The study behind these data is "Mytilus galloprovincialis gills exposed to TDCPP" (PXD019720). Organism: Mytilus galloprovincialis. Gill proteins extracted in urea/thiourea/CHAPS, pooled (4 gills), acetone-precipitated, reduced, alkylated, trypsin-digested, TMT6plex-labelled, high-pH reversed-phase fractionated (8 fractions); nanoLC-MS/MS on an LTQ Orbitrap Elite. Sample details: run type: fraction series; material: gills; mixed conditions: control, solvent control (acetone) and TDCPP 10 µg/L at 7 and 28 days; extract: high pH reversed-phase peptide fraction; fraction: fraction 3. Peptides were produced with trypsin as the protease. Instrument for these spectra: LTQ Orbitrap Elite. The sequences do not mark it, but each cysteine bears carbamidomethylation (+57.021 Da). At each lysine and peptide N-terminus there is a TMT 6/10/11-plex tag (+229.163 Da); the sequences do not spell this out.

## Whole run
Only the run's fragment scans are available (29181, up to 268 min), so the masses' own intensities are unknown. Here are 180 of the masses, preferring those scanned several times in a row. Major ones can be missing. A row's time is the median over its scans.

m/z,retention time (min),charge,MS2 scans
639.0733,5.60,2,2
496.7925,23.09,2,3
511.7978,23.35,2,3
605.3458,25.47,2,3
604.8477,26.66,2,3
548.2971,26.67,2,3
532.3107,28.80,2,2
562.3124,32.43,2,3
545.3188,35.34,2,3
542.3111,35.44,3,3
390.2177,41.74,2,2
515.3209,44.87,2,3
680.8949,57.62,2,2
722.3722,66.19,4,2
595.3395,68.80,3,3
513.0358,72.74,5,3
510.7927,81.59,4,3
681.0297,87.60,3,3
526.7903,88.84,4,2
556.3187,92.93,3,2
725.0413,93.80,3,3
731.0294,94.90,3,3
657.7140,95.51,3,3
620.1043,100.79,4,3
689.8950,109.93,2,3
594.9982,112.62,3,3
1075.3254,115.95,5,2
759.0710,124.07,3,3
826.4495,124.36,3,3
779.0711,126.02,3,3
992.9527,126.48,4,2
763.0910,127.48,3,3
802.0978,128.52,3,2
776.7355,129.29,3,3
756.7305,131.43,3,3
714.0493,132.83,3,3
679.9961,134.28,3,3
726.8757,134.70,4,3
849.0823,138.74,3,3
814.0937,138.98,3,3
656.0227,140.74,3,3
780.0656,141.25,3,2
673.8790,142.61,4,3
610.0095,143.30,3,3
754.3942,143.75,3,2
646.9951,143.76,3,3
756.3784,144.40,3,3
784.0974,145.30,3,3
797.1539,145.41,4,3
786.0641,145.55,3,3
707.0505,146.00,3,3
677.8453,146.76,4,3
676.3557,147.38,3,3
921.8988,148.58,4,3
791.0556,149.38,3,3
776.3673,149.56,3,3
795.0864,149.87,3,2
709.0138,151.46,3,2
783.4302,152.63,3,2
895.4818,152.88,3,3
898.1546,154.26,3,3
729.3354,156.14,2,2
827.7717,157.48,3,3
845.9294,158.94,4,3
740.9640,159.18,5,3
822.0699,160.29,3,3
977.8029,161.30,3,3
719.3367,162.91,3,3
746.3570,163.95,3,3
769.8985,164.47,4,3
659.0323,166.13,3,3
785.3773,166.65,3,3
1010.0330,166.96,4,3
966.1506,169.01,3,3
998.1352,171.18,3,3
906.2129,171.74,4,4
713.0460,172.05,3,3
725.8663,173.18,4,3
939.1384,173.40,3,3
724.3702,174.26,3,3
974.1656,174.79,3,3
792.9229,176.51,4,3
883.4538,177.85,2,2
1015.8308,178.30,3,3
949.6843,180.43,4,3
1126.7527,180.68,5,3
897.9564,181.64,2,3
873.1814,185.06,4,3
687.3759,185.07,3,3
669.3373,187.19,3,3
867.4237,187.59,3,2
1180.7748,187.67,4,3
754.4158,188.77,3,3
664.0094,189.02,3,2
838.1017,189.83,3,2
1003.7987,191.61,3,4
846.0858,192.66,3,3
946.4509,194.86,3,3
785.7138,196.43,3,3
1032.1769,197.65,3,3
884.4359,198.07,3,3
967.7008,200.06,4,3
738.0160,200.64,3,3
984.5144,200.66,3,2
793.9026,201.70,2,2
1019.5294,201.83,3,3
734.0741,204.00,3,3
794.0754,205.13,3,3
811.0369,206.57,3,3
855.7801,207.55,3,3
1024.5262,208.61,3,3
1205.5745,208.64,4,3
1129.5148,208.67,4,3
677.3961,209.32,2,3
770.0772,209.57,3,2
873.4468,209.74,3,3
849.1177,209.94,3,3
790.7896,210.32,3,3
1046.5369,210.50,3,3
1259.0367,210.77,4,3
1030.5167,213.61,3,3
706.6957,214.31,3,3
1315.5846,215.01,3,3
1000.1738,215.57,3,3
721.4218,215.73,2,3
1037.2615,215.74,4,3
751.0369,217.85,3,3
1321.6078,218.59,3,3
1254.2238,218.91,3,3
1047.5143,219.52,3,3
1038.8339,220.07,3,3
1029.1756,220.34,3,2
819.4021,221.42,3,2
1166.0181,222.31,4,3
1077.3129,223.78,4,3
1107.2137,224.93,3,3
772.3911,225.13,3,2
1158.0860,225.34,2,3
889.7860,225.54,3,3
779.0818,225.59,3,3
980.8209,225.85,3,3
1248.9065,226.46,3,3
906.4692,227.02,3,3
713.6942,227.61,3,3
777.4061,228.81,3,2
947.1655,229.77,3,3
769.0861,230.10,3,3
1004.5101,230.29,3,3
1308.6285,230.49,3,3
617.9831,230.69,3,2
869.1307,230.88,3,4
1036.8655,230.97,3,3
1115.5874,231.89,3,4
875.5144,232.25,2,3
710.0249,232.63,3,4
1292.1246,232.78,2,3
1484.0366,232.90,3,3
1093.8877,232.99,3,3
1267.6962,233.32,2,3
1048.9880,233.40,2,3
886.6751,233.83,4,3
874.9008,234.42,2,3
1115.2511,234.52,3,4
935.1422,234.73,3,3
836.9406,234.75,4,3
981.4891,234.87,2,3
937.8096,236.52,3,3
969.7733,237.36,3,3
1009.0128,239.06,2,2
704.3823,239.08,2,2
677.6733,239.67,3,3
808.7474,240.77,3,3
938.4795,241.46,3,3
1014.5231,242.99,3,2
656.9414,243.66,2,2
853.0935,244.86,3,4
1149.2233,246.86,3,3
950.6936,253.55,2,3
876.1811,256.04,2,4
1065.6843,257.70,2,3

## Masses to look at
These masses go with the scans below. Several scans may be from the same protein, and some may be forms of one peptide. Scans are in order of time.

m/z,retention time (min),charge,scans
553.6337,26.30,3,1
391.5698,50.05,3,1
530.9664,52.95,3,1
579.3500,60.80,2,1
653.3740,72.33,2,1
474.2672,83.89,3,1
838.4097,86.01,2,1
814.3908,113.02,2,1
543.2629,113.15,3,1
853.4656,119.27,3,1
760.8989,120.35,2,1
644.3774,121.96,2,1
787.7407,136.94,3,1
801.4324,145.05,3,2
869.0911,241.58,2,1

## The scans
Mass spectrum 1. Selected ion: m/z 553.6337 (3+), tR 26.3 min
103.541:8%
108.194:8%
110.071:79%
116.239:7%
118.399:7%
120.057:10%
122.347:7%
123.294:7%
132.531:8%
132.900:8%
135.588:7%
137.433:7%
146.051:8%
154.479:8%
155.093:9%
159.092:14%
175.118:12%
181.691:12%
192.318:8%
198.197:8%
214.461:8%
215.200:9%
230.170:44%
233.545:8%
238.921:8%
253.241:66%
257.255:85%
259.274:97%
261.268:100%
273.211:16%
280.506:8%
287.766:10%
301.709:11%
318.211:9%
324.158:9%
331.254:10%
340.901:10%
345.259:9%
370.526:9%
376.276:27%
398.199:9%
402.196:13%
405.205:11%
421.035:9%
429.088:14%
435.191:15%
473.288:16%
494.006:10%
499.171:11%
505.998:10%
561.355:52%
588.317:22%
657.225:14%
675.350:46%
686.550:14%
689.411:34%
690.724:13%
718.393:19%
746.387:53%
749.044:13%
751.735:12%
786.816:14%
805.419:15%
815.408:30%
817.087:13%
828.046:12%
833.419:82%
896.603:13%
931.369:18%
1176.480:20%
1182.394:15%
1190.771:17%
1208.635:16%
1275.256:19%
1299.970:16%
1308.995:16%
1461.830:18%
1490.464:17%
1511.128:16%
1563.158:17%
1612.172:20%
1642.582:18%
Explained peaks: 376.276 y1 +K, 561.355 y3 +GQ, 689.411 y4 +Q, 473.288 b3 +ATA, 588.317 b4 +D, 675.350 b5 +S, 746.387 b6 +A, 833.419 b7 +S, 815.408 b7-H2O, 273.211 a1, 718.393 a6, 805.419 a7, 110.071 imm. H, 230.170 cleaved tag
ID: ATADSASHQGQK
Estimated confidence: 99%
Also possible: -
From: Thioredoxin domain-containing protein (MGAL_10B068796, A0A8B6HM16)

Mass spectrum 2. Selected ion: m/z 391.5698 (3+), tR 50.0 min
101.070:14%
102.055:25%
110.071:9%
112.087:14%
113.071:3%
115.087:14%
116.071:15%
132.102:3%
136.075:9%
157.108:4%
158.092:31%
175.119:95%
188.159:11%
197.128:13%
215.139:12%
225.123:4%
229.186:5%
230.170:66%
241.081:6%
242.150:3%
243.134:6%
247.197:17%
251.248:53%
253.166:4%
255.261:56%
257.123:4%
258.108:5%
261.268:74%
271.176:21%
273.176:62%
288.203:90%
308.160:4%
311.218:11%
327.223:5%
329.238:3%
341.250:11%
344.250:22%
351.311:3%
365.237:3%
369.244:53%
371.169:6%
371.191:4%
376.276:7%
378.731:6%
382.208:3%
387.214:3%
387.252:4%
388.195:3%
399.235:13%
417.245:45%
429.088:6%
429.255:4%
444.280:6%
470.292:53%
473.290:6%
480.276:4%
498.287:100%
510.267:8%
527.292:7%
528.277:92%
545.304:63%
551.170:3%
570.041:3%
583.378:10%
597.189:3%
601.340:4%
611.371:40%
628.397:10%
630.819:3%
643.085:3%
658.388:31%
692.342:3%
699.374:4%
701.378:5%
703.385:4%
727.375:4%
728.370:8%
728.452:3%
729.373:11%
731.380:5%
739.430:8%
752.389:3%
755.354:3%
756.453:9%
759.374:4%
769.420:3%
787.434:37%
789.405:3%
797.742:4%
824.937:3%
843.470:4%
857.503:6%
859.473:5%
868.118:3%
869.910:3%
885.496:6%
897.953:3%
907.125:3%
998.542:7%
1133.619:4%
Explained peaks: 175.119 y1 +R, 288.203 y2 +L, 417.245 y3 +E, 545.304 y4 +Q, 658.388 y5 +L, 787.434 y6 +E, 628.397 b3 +REL, 756.453 b4 +Q, 378.731 b4²⁺, 885.496 b5 +E, 157.108 y1-H2O, 158.092 y1-NH3, 271.176 y2-NH3, 399.235 y3-H2O, 527.292 y4-H2O, 528.277 y4-NH3, 769.420 y6-H2O, 498.287 b2-NH3, 611.371 b3-NH3, 739.430 b4-NH3, 857.503 a5, 215.139 EL-CO internal, 225.123 EL-H2O internal, 242.150 LQ internal, 243.134 EL internal, 258.108 QE internal, 371.191 ELQ internal, 101.070 imm. Q, 102.055 imm. E, 112.087 imm. R-NH3, 230.170 cleaved tag
ID: RELQELR
Estimated confidence: 99%
Also possible: -
From: Rootletin (MGAL_10B030738, A0A8B6DTX0)

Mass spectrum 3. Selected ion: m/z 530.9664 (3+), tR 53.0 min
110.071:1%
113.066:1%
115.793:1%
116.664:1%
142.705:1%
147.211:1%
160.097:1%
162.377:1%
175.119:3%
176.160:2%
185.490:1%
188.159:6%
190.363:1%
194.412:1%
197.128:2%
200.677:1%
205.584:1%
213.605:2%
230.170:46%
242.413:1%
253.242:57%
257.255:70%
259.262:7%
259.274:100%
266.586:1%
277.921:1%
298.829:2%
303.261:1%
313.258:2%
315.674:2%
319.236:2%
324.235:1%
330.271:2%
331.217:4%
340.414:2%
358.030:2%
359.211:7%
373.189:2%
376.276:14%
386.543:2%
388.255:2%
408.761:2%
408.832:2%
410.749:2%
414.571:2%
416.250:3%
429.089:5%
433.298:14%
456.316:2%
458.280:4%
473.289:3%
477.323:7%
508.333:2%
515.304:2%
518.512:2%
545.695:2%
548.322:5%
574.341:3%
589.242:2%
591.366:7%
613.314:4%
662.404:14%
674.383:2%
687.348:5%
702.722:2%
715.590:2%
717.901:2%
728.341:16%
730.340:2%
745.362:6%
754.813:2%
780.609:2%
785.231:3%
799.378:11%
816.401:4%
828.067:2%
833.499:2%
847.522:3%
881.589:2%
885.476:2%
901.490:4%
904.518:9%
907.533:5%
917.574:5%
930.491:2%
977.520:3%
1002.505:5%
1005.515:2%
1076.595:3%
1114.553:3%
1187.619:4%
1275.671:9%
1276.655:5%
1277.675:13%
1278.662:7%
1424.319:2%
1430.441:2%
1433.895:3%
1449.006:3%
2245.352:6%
Explained peaks: 376.276 y1 +K, 477.323 y2 +T, 591.366 y3 +N, 662.404 y4 +A, 388.255 y5²⁺ +L, 1076.595 y8 +DDA, 359.211 b1 +E, 515.304 b2 +R, 315.674 b3²⁺ +D, 745.362 b4 +D, 373.189 b4²⁺, 816.401 b5 +A, 1114.553 b8 +LAN, 574.341 y3-NH3, 613.314 b3-NH3, 728.341 b4-NH3, 799.378 b5-NH3, 331.217 a1, 230.170 cleaved tag
ID: ERDDALANTK
Estimated confidence: 99%
Also possible: -
From: Rootletin (MGAL_10B030738, A0A8B6DTX0)

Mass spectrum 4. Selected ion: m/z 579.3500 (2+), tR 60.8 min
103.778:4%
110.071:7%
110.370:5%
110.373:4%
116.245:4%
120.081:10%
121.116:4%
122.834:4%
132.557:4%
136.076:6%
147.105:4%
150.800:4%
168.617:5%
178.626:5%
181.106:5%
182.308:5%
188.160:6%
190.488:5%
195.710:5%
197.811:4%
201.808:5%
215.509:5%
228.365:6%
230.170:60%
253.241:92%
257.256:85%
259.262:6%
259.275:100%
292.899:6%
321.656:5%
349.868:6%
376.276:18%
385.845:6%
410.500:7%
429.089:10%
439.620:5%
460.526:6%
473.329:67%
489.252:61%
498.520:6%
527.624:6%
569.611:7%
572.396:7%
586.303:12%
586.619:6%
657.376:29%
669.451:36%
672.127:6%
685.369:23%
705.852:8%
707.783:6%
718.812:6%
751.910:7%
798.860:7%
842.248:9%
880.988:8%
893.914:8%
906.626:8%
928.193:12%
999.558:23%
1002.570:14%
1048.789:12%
Explained peaks: 376.276 y1 +K, 473.329 y2 +P, 572.396 y3 +V, 669.451 y4 +P, 489.252 b3 +GSD, 586.303 b4 +P, 685.369 b5 +V, 657.376 a5, 230.170 cleaved tag
ID: GSDPVPK
Estimated confidence: 95%
Also possible: -
From: F-box protein 16 (MGAL_10B044427, A0A8B6E1B1)

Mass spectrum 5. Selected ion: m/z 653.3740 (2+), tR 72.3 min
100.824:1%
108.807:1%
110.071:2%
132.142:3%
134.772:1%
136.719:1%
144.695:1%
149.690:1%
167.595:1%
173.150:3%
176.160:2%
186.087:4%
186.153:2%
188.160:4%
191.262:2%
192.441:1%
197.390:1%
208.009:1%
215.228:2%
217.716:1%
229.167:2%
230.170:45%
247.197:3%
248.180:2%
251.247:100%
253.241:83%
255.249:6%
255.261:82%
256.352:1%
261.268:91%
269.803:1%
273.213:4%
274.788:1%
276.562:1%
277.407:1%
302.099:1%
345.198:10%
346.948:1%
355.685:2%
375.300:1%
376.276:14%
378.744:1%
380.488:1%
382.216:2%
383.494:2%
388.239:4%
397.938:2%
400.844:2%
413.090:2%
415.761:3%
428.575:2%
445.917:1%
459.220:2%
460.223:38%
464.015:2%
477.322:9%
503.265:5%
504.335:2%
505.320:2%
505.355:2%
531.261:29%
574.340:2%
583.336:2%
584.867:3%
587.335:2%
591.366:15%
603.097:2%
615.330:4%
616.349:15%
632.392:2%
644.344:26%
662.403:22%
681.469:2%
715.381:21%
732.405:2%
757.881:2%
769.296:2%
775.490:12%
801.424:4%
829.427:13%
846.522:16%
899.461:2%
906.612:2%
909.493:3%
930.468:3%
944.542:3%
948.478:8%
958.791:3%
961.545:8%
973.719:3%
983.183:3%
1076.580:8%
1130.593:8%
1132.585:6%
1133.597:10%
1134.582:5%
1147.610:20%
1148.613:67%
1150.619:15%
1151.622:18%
Relative to scan 3, this peptide measures about 285.14 Da lighter. Shared peaks include that scan's y1, y2, y3 and y4. Moved by the same mass: scan 3's b4 to 460.223 (b2 here), b5 to 531.261 (b3 here), b8 to 829.427 (b6 here).
Explained peaks: 376.276 y1 +K, 477.322 y2 +T, 591.366 y3 +N, 662.403 y4 +A, 775.490 y5 +L, 846.522 y6 +A, 961.545 y7 +D, 345.198 b1 +D, 460.223 b2 +D, 531.261 b3 +A, 644.344 b4 +L, 715.381 b5 +A, 829.427 b6 +N, 930.468 b7 +T, 574.340 y3-NH3, 503.265 a3, 616.349 a4, 801.424 a6, 230.170 cleaved tag
ID: DDALANTK
Estimated confidence: 99%
Also possible: -
From: Rootletin (MGAL_10B030738, A0A8B6DTX0)

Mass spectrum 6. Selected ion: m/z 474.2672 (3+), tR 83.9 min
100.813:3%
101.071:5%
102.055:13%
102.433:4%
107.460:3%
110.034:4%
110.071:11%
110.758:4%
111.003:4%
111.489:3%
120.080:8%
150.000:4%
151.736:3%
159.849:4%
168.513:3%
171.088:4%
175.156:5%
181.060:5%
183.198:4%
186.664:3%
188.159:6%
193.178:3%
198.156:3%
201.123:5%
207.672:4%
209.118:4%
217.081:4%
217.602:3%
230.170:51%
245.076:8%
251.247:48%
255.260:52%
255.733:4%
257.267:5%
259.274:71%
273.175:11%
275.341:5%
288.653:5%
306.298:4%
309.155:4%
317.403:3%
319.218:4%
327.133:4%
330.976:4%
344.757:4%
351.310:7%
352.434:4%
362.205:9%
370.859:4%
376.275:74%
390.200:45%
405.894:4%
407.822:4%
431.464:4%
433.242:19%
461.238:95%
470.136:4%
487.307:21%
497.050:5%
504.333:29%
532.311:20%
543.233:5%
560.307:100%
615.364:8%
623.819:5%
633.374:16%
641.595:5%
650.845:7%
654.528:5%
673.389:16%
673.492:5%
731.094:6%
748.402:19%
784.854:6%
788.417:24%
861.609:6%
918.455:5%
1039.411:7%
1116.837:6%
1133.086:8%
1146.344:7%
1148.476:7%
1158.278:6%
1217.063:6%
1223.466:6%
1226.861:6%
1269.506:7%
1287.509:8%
Explained peaks: 376.275 y1 +K, 504.333 y2 +Q, 633.374 y3 +E, 748.402 y4 +D, 390.200 b1 +C, 461.238 b2 +A, 560.307 b3 +V, 673.389 b4 +L, 788.417 b5 +D, 487.307 y2-NH3, 615.364 y3-H2O, 362.205 a1, 433.242 a2, 532.311 a3, 217.081 DE-CO internal, 245.076 DE internal, 101.071 imm. Q, 102.055 imm. E, 230.170 cleaved tag
ID: CAVLDEQK
Estimated confidence: 99%
Also possible: -
From: Rootletin (MGAL_10B030738, A0A8B6DTX0)

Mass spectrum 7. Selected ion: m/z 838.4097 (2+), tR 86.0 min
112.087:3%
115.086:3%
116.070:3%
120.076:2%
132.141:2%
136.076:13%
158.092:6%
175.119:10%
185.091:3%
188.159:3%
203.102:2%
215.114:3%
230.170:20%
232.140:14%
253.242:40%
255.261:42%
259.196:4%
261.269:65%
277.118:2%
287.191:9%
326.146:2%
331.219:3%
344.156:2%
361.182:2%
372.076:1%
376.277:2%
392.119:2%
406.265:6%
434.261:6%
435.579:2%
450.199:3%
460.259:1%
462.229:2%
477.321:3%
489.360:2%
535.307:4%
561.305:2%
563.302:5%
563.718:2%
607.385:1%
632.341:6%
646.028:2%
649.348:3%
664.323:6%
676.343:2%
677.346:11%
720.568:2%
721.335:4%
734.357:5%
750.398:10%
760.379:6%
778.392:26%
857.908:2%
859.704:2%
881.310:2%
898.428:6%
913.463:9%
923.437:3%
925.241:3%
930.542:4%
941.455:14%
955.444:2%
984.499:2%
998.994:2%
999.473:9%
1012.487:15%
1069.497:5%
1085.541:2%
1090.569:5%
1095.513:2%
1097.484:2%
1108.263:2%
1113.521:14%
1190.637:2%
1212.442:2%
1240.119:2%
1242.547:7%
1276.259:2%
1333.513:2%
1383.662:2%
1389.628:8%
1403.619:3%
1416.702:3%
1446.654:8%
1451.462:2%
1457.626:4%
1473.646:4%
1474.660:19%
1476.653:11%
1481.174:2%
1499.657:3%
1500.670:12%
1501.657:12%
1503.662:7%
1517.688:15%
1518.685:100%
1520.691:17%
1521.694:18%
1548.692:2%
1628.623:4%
Explained peaks: 175.119 y1 +R, 232.140 y2 +G, 361.182 y3 +E, 462.229 y4 +T, 664.323 y6 +TT, 898.428 y8 +YA, 999.473 y9 +T, 1389.628 y12 +FEN, 287.191 b1 +G, 434.261 b2 +F, 563.302 b3 +E, 677.346 b4 +N, 778.392 b5 +T, 941.455 b6 +Y, 1012.487 b7 +A, 158.092 y1-NH3, 215.114 y2-NH3, 344.156 y3-NH3, 760.379 b5-H2O, 923.437 b6-H2O, 259.196 a1, 406.265 a2, 535.307 a3, 649.348 a4, 750.398 a5, 913.463 a6, 984.499 a7, 450.199 NTYA internal, 112.087 imm. R-NH3, 136.076 imm. Y, 230.170 cleaved tag
ID: GFENTYATTTEGR
Estimated confidence: 99%
Also possible: -
From: Rootletin (MGAL_10B030738, A0A8B6DTX0)

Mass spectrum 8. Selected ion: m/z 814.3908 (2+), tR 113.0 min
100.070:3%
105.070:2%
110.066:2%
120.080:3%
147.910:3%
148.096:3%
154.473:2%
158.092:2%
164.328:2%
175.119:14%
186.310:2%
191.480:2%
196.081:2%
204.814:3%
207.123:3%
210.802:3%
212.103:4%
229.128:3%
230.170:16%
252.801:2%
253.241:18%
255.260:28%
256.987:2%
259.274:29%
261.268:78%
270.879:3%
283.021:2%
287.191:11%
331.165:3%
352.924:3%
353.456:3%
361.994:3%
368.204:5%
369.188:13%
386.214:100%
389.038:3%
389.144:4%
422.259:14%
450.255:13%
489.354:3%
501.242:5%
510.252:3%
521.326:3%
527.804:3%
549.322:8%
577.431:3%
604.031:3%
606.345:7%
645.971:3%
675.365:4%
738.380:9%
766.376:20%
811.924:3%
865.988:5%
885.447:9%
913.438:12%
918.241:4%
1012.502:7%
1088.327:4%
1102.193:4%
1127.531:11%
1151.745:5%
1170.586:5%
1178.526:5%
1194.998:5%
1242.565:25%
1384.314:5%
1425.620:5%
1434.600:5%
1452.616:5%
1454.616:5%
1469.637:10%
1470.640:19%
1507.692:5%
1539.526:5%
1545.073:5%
Explained peaks: 175.119 y1 +R, 386.214 y3 +PN, 501.242 y4 +D, 1178.526 y10, 287.191 b1 +G, 450.255 b2 +Y, 549.322 b3 +V, 606.345 b4 +G, 766.376 b5 +C, 913.438 b6 +F, 1012.502 b7 +V, 1127.531 b8 +D, 1242.565 b9 +D, 158.092 y1-NH3, 368.204 y3-H2O, 369.188 y3-NH3, 422.259 a2, 521.326 a3, 738.380 a5, 885.447 a6, 212.103 PN internal, 120.080 imm. F, 230.170 cleaved tag
ID: GYVGCFVDDPNR
Estimated confidence: 99%
Also possible: -
From: WSC domain-containing protein (MGAL_10B067460, A0A8B6EF31)

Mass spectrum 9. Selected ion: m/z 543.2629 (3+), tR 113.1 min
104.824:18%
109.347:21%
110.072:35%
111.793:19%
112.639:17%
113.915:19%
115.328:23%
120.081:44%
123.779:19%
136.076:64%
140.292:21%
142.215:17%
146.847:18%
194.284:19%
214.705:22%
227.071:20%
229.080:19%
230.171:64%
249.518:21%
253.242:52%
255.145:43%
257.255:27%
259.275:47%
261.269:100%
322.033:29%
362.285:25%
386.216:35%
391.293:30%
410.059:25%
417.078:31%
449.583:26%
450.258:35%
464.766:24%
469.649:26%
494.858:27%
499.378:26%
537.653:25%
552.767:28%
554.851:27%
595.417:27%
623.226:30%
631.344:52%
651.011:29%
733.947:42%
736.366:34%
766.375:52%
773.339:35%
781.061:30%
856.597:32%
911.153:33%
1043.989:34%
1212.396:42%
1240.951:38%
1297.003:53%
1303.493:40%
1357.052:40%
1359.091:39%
Same neutral mass as scan 8, in a different charge state and at about the same time. The peaks in common include scan 8's b2, b5 and y3.
Explained peaks: 386.216 y3 +PNR, 450.258 b2 +GY, 766.375 b5 +VGC, 120.081 imm. F, 136.076 imm. Y, 230.171 cleaved tag
ID: GYVGCFVDDPNR
Estimated confidence: 90%
Also possible: -
From: WSC domain-containing protein (MGAL_10B067460, A0A8B6EF31)

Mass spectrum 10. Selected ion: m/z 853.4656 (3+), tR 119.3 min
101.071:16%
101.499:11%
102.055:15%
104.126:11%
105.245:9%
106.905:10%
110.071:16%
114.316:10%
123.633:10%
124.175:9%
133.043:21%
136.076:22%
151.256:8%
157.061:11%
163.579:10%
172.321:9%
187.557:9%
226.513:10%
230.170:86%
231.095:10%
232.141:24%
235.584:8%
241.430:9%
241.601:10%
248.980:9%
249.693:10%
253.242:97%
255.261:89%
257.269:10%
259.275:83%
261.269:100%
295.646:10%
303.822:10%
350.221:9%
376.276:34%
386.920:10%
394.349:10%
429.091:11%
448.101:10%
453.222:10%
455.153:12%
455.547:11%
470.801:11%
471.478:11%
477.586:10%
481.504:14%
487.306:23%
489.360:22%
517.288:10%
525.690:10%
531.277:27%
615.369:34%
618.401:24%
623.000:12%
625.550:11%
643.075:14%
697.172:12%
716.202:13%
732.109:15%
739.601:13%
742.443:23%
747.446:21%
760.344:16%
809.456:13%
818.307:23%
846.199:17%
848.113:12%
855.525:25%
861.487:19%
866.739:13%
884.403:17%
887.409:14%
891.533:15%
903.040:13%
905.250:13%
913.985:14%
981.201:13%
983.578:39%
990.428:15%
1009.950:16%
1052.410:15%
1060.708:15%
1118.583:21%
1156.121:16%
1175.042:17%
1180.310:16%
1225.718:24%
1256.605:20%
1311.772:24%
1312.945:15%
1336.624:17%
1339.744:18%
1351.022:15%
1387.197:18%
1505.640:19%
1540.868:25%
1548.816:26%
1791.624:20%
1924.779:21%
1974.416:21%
Explained peaks: 376.276 y1 +K, 489.360 y2 +L, 618.401 y3 +E, 747.446 y4 +E, 861.487 y5 +N, 1118.583 y8 +GAE, 742.443 b4, 855.525 b5 +I, 983.578 b6 +Q, 1225.718 b8 +LE, 1339.744 b9 +N, 101.071 imm. Q, 102.055 imm. E, 230.170 cleaved tag
ID: RNLEIQLENTGAENEELK
Estimated confidence: 90%
Also possible: -
From: Rootletin (MGAL_10B030738, A0A8B6DTX0)

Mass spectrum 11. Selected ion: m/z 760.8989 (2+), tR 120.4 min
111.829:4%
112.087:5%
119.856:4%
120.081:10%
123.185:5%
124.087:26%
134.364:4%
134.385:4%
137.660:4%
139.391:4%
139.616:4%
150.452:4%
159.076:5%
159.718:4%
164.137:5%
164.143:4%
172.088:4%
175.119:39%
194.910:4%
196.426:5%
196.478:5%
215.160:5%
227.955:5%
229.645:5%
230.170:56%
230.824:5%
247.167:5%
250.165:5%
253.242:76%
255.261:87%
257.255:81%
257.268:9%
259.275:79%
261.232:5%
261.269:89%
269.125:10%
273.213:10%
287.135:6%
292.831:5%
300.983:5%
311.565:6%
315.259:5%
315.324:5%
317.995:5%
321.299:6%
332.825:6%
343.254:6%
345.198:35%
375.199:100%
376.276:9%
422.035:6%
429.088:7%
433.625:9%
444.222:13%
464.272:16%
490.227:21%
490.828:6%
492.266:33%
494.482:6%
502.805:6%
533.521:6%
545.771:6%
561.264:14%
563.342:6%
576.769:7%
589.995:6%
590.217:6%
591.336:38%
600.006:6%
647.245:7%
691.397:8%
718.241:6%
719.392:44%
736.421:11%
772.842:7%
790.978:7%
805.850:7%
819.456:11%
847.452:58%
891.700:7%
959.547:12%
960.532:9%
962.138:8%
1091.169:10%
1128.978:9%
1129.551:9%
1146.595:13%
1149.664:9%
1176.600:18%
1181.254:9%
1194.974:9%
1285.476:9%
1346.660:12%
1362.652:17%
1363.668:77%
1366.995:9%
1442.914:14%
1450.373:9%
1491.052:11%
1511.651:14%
Explained peaks: 175.119 y1 +R, 375.199 y3 +AE, 490.227 y4 +N[+0.9840], 561.264 y5 +A, 1176.600 y10, 345.198 b1 +D, 492.266 b2 +F, 591.336 b3 +V, 719.392 b4 +Q, 847.452 b5 +Q, 960.532 b6 +L, 1146.595 b8 +AN[+0.9840], 287.135 y2-NH3, 464.272 a2, 563.342 a3, 691.397 a4, 819.456 a5, 112.087 imm. R-NH3, 120.081 imm. F, 230.170 cleaved tag
ID: DFVQQLAN[+0.9840]AER
Estimated confidence: 99%
Also possible: -
From: Rootletin (MGAL_10B030738, A0A8B6DTX0)

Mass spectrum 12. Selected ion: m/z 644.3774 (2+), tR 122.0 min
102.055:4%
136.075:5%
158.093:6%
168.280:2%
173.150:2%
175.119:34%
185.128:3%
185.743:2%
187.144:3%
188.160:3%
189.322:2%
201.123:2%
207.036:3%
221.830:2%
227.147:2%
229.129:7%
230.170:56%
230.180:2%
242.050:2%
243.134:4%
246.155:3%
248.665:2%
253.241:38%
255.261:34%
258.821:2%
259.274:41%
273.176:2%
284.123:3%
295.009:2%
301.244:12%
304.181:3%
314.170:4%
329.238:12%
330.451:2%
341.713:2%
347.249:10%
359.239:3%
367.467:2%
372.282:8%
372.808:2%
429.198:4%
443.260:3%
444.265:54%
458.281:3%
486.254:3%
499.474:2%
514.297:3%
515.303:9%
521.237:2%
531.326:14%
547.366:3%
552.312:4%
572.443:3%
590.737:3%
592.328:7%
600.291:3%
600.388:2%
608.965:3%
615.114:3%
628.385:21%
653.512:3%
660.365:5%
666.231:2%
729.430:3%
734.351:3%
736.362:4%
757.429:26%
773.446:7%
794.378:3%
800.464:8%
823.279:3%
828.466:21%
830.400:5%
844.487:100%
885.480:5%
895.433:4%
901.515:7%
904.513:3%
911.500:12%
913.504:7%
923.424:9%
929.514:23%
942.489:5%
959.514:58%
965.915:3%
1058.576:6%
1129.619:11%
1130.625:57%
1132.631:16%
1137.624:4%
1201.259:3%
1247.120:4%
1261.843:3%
Explained peaks: 175.119 y1 +R, 246.155 y2 +A, 359.239 y3 +L, 531.326 y5 +AT, 660.365 y6 +E, 773.446 y7 +L, 844.487 y8 +A, 959.514 y9 +N[+0.9840], 329.238 b1 +V, 444.265 b2 +N[+0.9840], 515.303 b3 +A, 628.385 b4 +L, 757.429 b5 +E, 828.466 b6 +A, 929.514 b7 +T, 158.093 y1-NH3, 229.129 y2-NH3, 443.260 y4-NH3, 514.297 y5-NH3, 942.489 y9-NH3, 911.500 b7-H2O, 301.244 a1, 600.388 a4, 729.430 a5, 901.515 a7, 185.128 AL internal, 243.134 LE internal, 314.170 ALE internal, 429.198 N[+0.9840]ALE internal, 102.055 imm. E, 230.170 cleaved tag
ID: VN[+0.9840]ALEATLAR
Estimated confidence: 99%
Also possible: -
From: Rootletin (MGAL_10B030738, A0A8B6DTX0)

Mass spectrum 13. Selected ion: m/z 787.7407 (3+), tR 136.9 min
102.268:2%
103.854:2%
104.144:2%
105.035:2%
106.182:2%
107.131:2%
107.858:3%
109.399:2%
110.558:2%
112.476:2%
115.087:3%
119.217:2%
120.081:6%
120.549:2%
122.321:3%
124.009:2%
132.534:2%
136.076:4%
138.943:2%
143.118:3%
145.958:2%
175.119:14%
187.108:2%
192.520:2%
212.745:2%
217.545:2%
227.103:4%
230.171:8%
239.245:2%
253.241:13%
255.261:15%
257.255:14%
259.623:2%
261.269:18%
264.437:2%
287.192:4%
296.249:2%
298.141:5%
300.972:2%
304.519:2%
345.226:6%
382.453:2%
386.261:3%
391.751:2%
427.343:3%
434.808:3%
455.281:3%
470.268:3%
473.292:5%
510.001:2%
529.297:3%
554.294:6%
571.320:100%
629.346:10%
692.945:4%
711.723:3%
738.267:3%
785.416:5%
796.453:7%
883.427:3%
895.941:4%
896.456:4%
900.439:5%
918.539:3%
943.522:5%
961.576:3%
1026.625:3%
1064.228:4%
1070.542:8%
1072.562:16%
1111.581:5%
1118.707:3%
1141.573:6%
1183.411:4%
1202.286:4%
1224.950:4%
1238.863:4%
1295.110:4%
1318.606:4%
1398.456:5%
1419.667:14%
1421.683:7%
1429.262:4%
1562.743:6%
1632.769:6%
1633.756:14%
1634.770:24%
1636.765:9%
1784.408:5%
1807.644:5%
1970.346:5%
Explained peaks: 175.119 y1 +R, 345.226 y3 +AV, 571.320 y5 +PE, 785.416 y7 +VD, 900.439 y8 +D, 1070.542 y10 +AV, 1141.573 y11 +A, 287.192 b1 +G, 386.261 b2 +V, 473.292 b3 +S, 895.941 b15²⁺, 554.294 y5-NH3, 883.427 y8-NH3, 455.281 b3-H2O, 796.453 b6-NH3, 943.522 b7-NH3, 1072.562 b8-NH3, 298.141 PEA internal, 120.081 imm. F, 230.171 cleaved tag
ID: GVSPSRFEMAAVDVDPEAVR
Estimated confidence: 99%
Also possible: -
From: Rootletin (MGAL_10B030738, A0A8B6DTX0)

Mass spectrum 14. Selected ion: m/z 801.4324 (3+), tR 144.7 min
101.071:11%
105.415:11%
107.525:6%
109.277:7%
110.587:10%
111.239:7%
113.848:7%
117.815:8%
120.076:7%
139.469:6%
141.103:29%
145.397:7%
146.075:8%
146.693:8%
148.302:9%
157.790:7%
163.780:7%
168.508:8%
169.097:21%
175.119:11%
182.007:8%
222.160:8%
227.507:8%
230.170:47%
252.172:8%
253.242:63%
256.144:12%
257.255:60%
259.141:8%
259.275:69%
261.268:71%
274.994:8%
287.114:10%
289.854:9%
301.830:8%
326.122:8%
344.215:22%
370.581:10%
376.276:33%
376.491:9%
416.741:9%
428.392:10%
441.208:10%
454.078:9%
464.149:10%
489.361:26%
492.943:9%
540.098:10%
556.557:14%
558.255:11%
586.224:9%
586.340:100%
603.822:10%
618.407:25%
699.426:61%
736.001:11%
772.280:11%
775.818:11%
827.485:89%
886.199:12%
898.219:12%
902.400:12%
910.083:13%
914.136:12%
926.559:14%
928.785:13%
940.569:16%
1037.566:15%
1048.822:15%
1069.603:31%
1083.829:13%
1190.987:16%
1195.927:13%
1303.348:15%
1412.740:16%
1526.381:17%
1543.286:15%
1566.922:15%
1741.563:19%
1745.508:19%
Relative to scan 10, this peptide measures about 156.10 Da lighter. Shared peaks include scan 10's y1, y2 and y3. Shifted by that mass: that scan's b4 to 586.340 (b3 here), b5 to 699.426 (b4 here), b6 to 827.485 (b5 here), b8 to 1069.603 (b7 here).
Explained peaks: 376.276 y1 +K, 489.361 y2 +L, 618.407 y3 +E, 344.215 b1 +N, 586.340 b3 +LE, 699.426 b4 +I, 827.485 b5 +Q, 940.569 b6 +L, 1069.603 b7 +E, 101.071 imm. Q, 230.170 cleaved tag
ID: NLEIQLENTGAENEELK
Estimated confidence: 99%
Also possible: -
From: Rootletin (MGAL_10B030738, A0A8B6DTX0)

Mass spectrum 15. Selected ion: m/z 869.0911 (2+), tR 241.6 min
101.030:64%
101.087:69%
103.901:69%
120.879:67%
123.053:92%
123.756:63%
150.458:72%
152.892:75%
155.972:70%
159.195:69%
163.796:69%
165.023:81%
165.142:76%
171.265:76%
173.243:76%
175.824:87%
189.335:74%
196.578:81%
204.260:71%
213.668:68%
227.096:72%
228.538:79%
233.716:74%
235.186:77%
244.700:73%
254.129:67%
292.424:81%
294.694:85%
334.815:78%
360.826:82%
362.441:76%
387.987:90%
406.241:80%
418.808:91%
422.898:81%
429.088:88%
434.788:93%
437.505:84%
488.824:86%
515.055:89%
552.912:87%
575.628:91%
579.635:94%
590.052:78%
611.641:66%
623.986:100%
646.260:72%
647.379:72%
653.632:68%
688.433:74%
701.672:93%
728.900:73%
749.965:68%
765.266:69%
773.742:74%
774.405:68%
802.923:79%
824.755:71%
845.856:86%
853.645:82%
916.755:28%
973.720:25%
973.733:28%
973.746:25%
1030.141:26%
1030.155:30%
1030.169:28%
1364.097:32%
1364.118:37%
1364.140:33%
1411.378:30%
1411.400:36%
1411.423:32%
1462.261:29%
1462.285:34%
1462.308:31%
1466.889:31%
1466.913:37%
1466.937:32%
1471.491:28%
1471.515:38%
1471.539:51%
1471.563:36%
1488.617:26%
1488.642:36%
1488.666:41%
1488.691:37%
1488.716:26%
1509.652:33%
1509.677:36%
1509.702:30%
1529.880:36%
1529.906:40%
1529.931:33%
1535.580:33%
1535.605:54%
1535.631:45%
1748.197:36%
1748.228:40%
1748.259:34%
Explained peaks: nothing assigned
ID: unassigned

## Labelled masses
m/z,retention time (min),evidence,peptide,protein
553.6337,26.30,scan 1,ATADSASHQGQK,Thioredoxin domain-containing protein (A0A8B6HM16)
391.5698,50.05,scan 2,RELQELR,Rootletin (A0A8B6DTX0)
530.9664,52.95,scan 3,ERDDALANTK,Rootletin (A0A8B6DTX0)
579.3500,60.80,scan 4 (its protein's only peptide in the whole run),GSDPVPK,F-box protein 16 (A0A8B6E1B1) (rests on one peptide)
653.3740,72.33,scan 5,DDALANTK,Rootletin (A0A8B6DTX0)
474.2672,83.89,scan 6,CAVLDEQK,Rootletin (A0A8B6DTX0)
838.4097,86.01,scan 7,GFENTYATTTEGR,Rootletin (A0A8B6DTX0)
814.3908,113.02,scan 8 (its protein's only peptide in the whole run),GYVGCFVDDPNR,WSC domain-containing protein (A0A8B6EF31) (rests on one peptide)
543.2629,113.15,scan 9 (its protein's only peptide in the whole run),GYVGCFVDDPNR,WSC domain-containing protein (A0A8B6EF31) (rests on one peptide)
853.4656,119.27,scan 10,RNLEIQLENTGAENEELK,Rootletin (A0A8B6DTX0)
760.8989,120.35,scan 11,DFVQQLAN[+0.9840]AER,Rootletin (A0A8B6DTX0)
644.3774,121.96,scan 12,VN[+0.9840]ALEATLAR,Rootletin (A0A8B6DTX0)
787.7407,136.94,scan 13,GVSPSRFEMAAVDVDPEAVR,Rootletin (A0A8B6DTX0)
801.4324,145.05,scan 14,NLEIQLENTGAENEELK,Rootletin (A0A8B6DTX0)
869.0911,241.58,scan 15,unlabelled,-

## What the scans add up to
- Scans 2, 3, 5, 6, 7, 10, 11, 12, 13 and 14: 10 peptides of Rootletin (MGAL_10B030738, A0A8B6DTX0). These scans cover residues 1286-1293, 1319-1325, 1424-1441, 1451-1460, 1514-1526, 1549-1568 and 1573-1593 of its 1630 residues.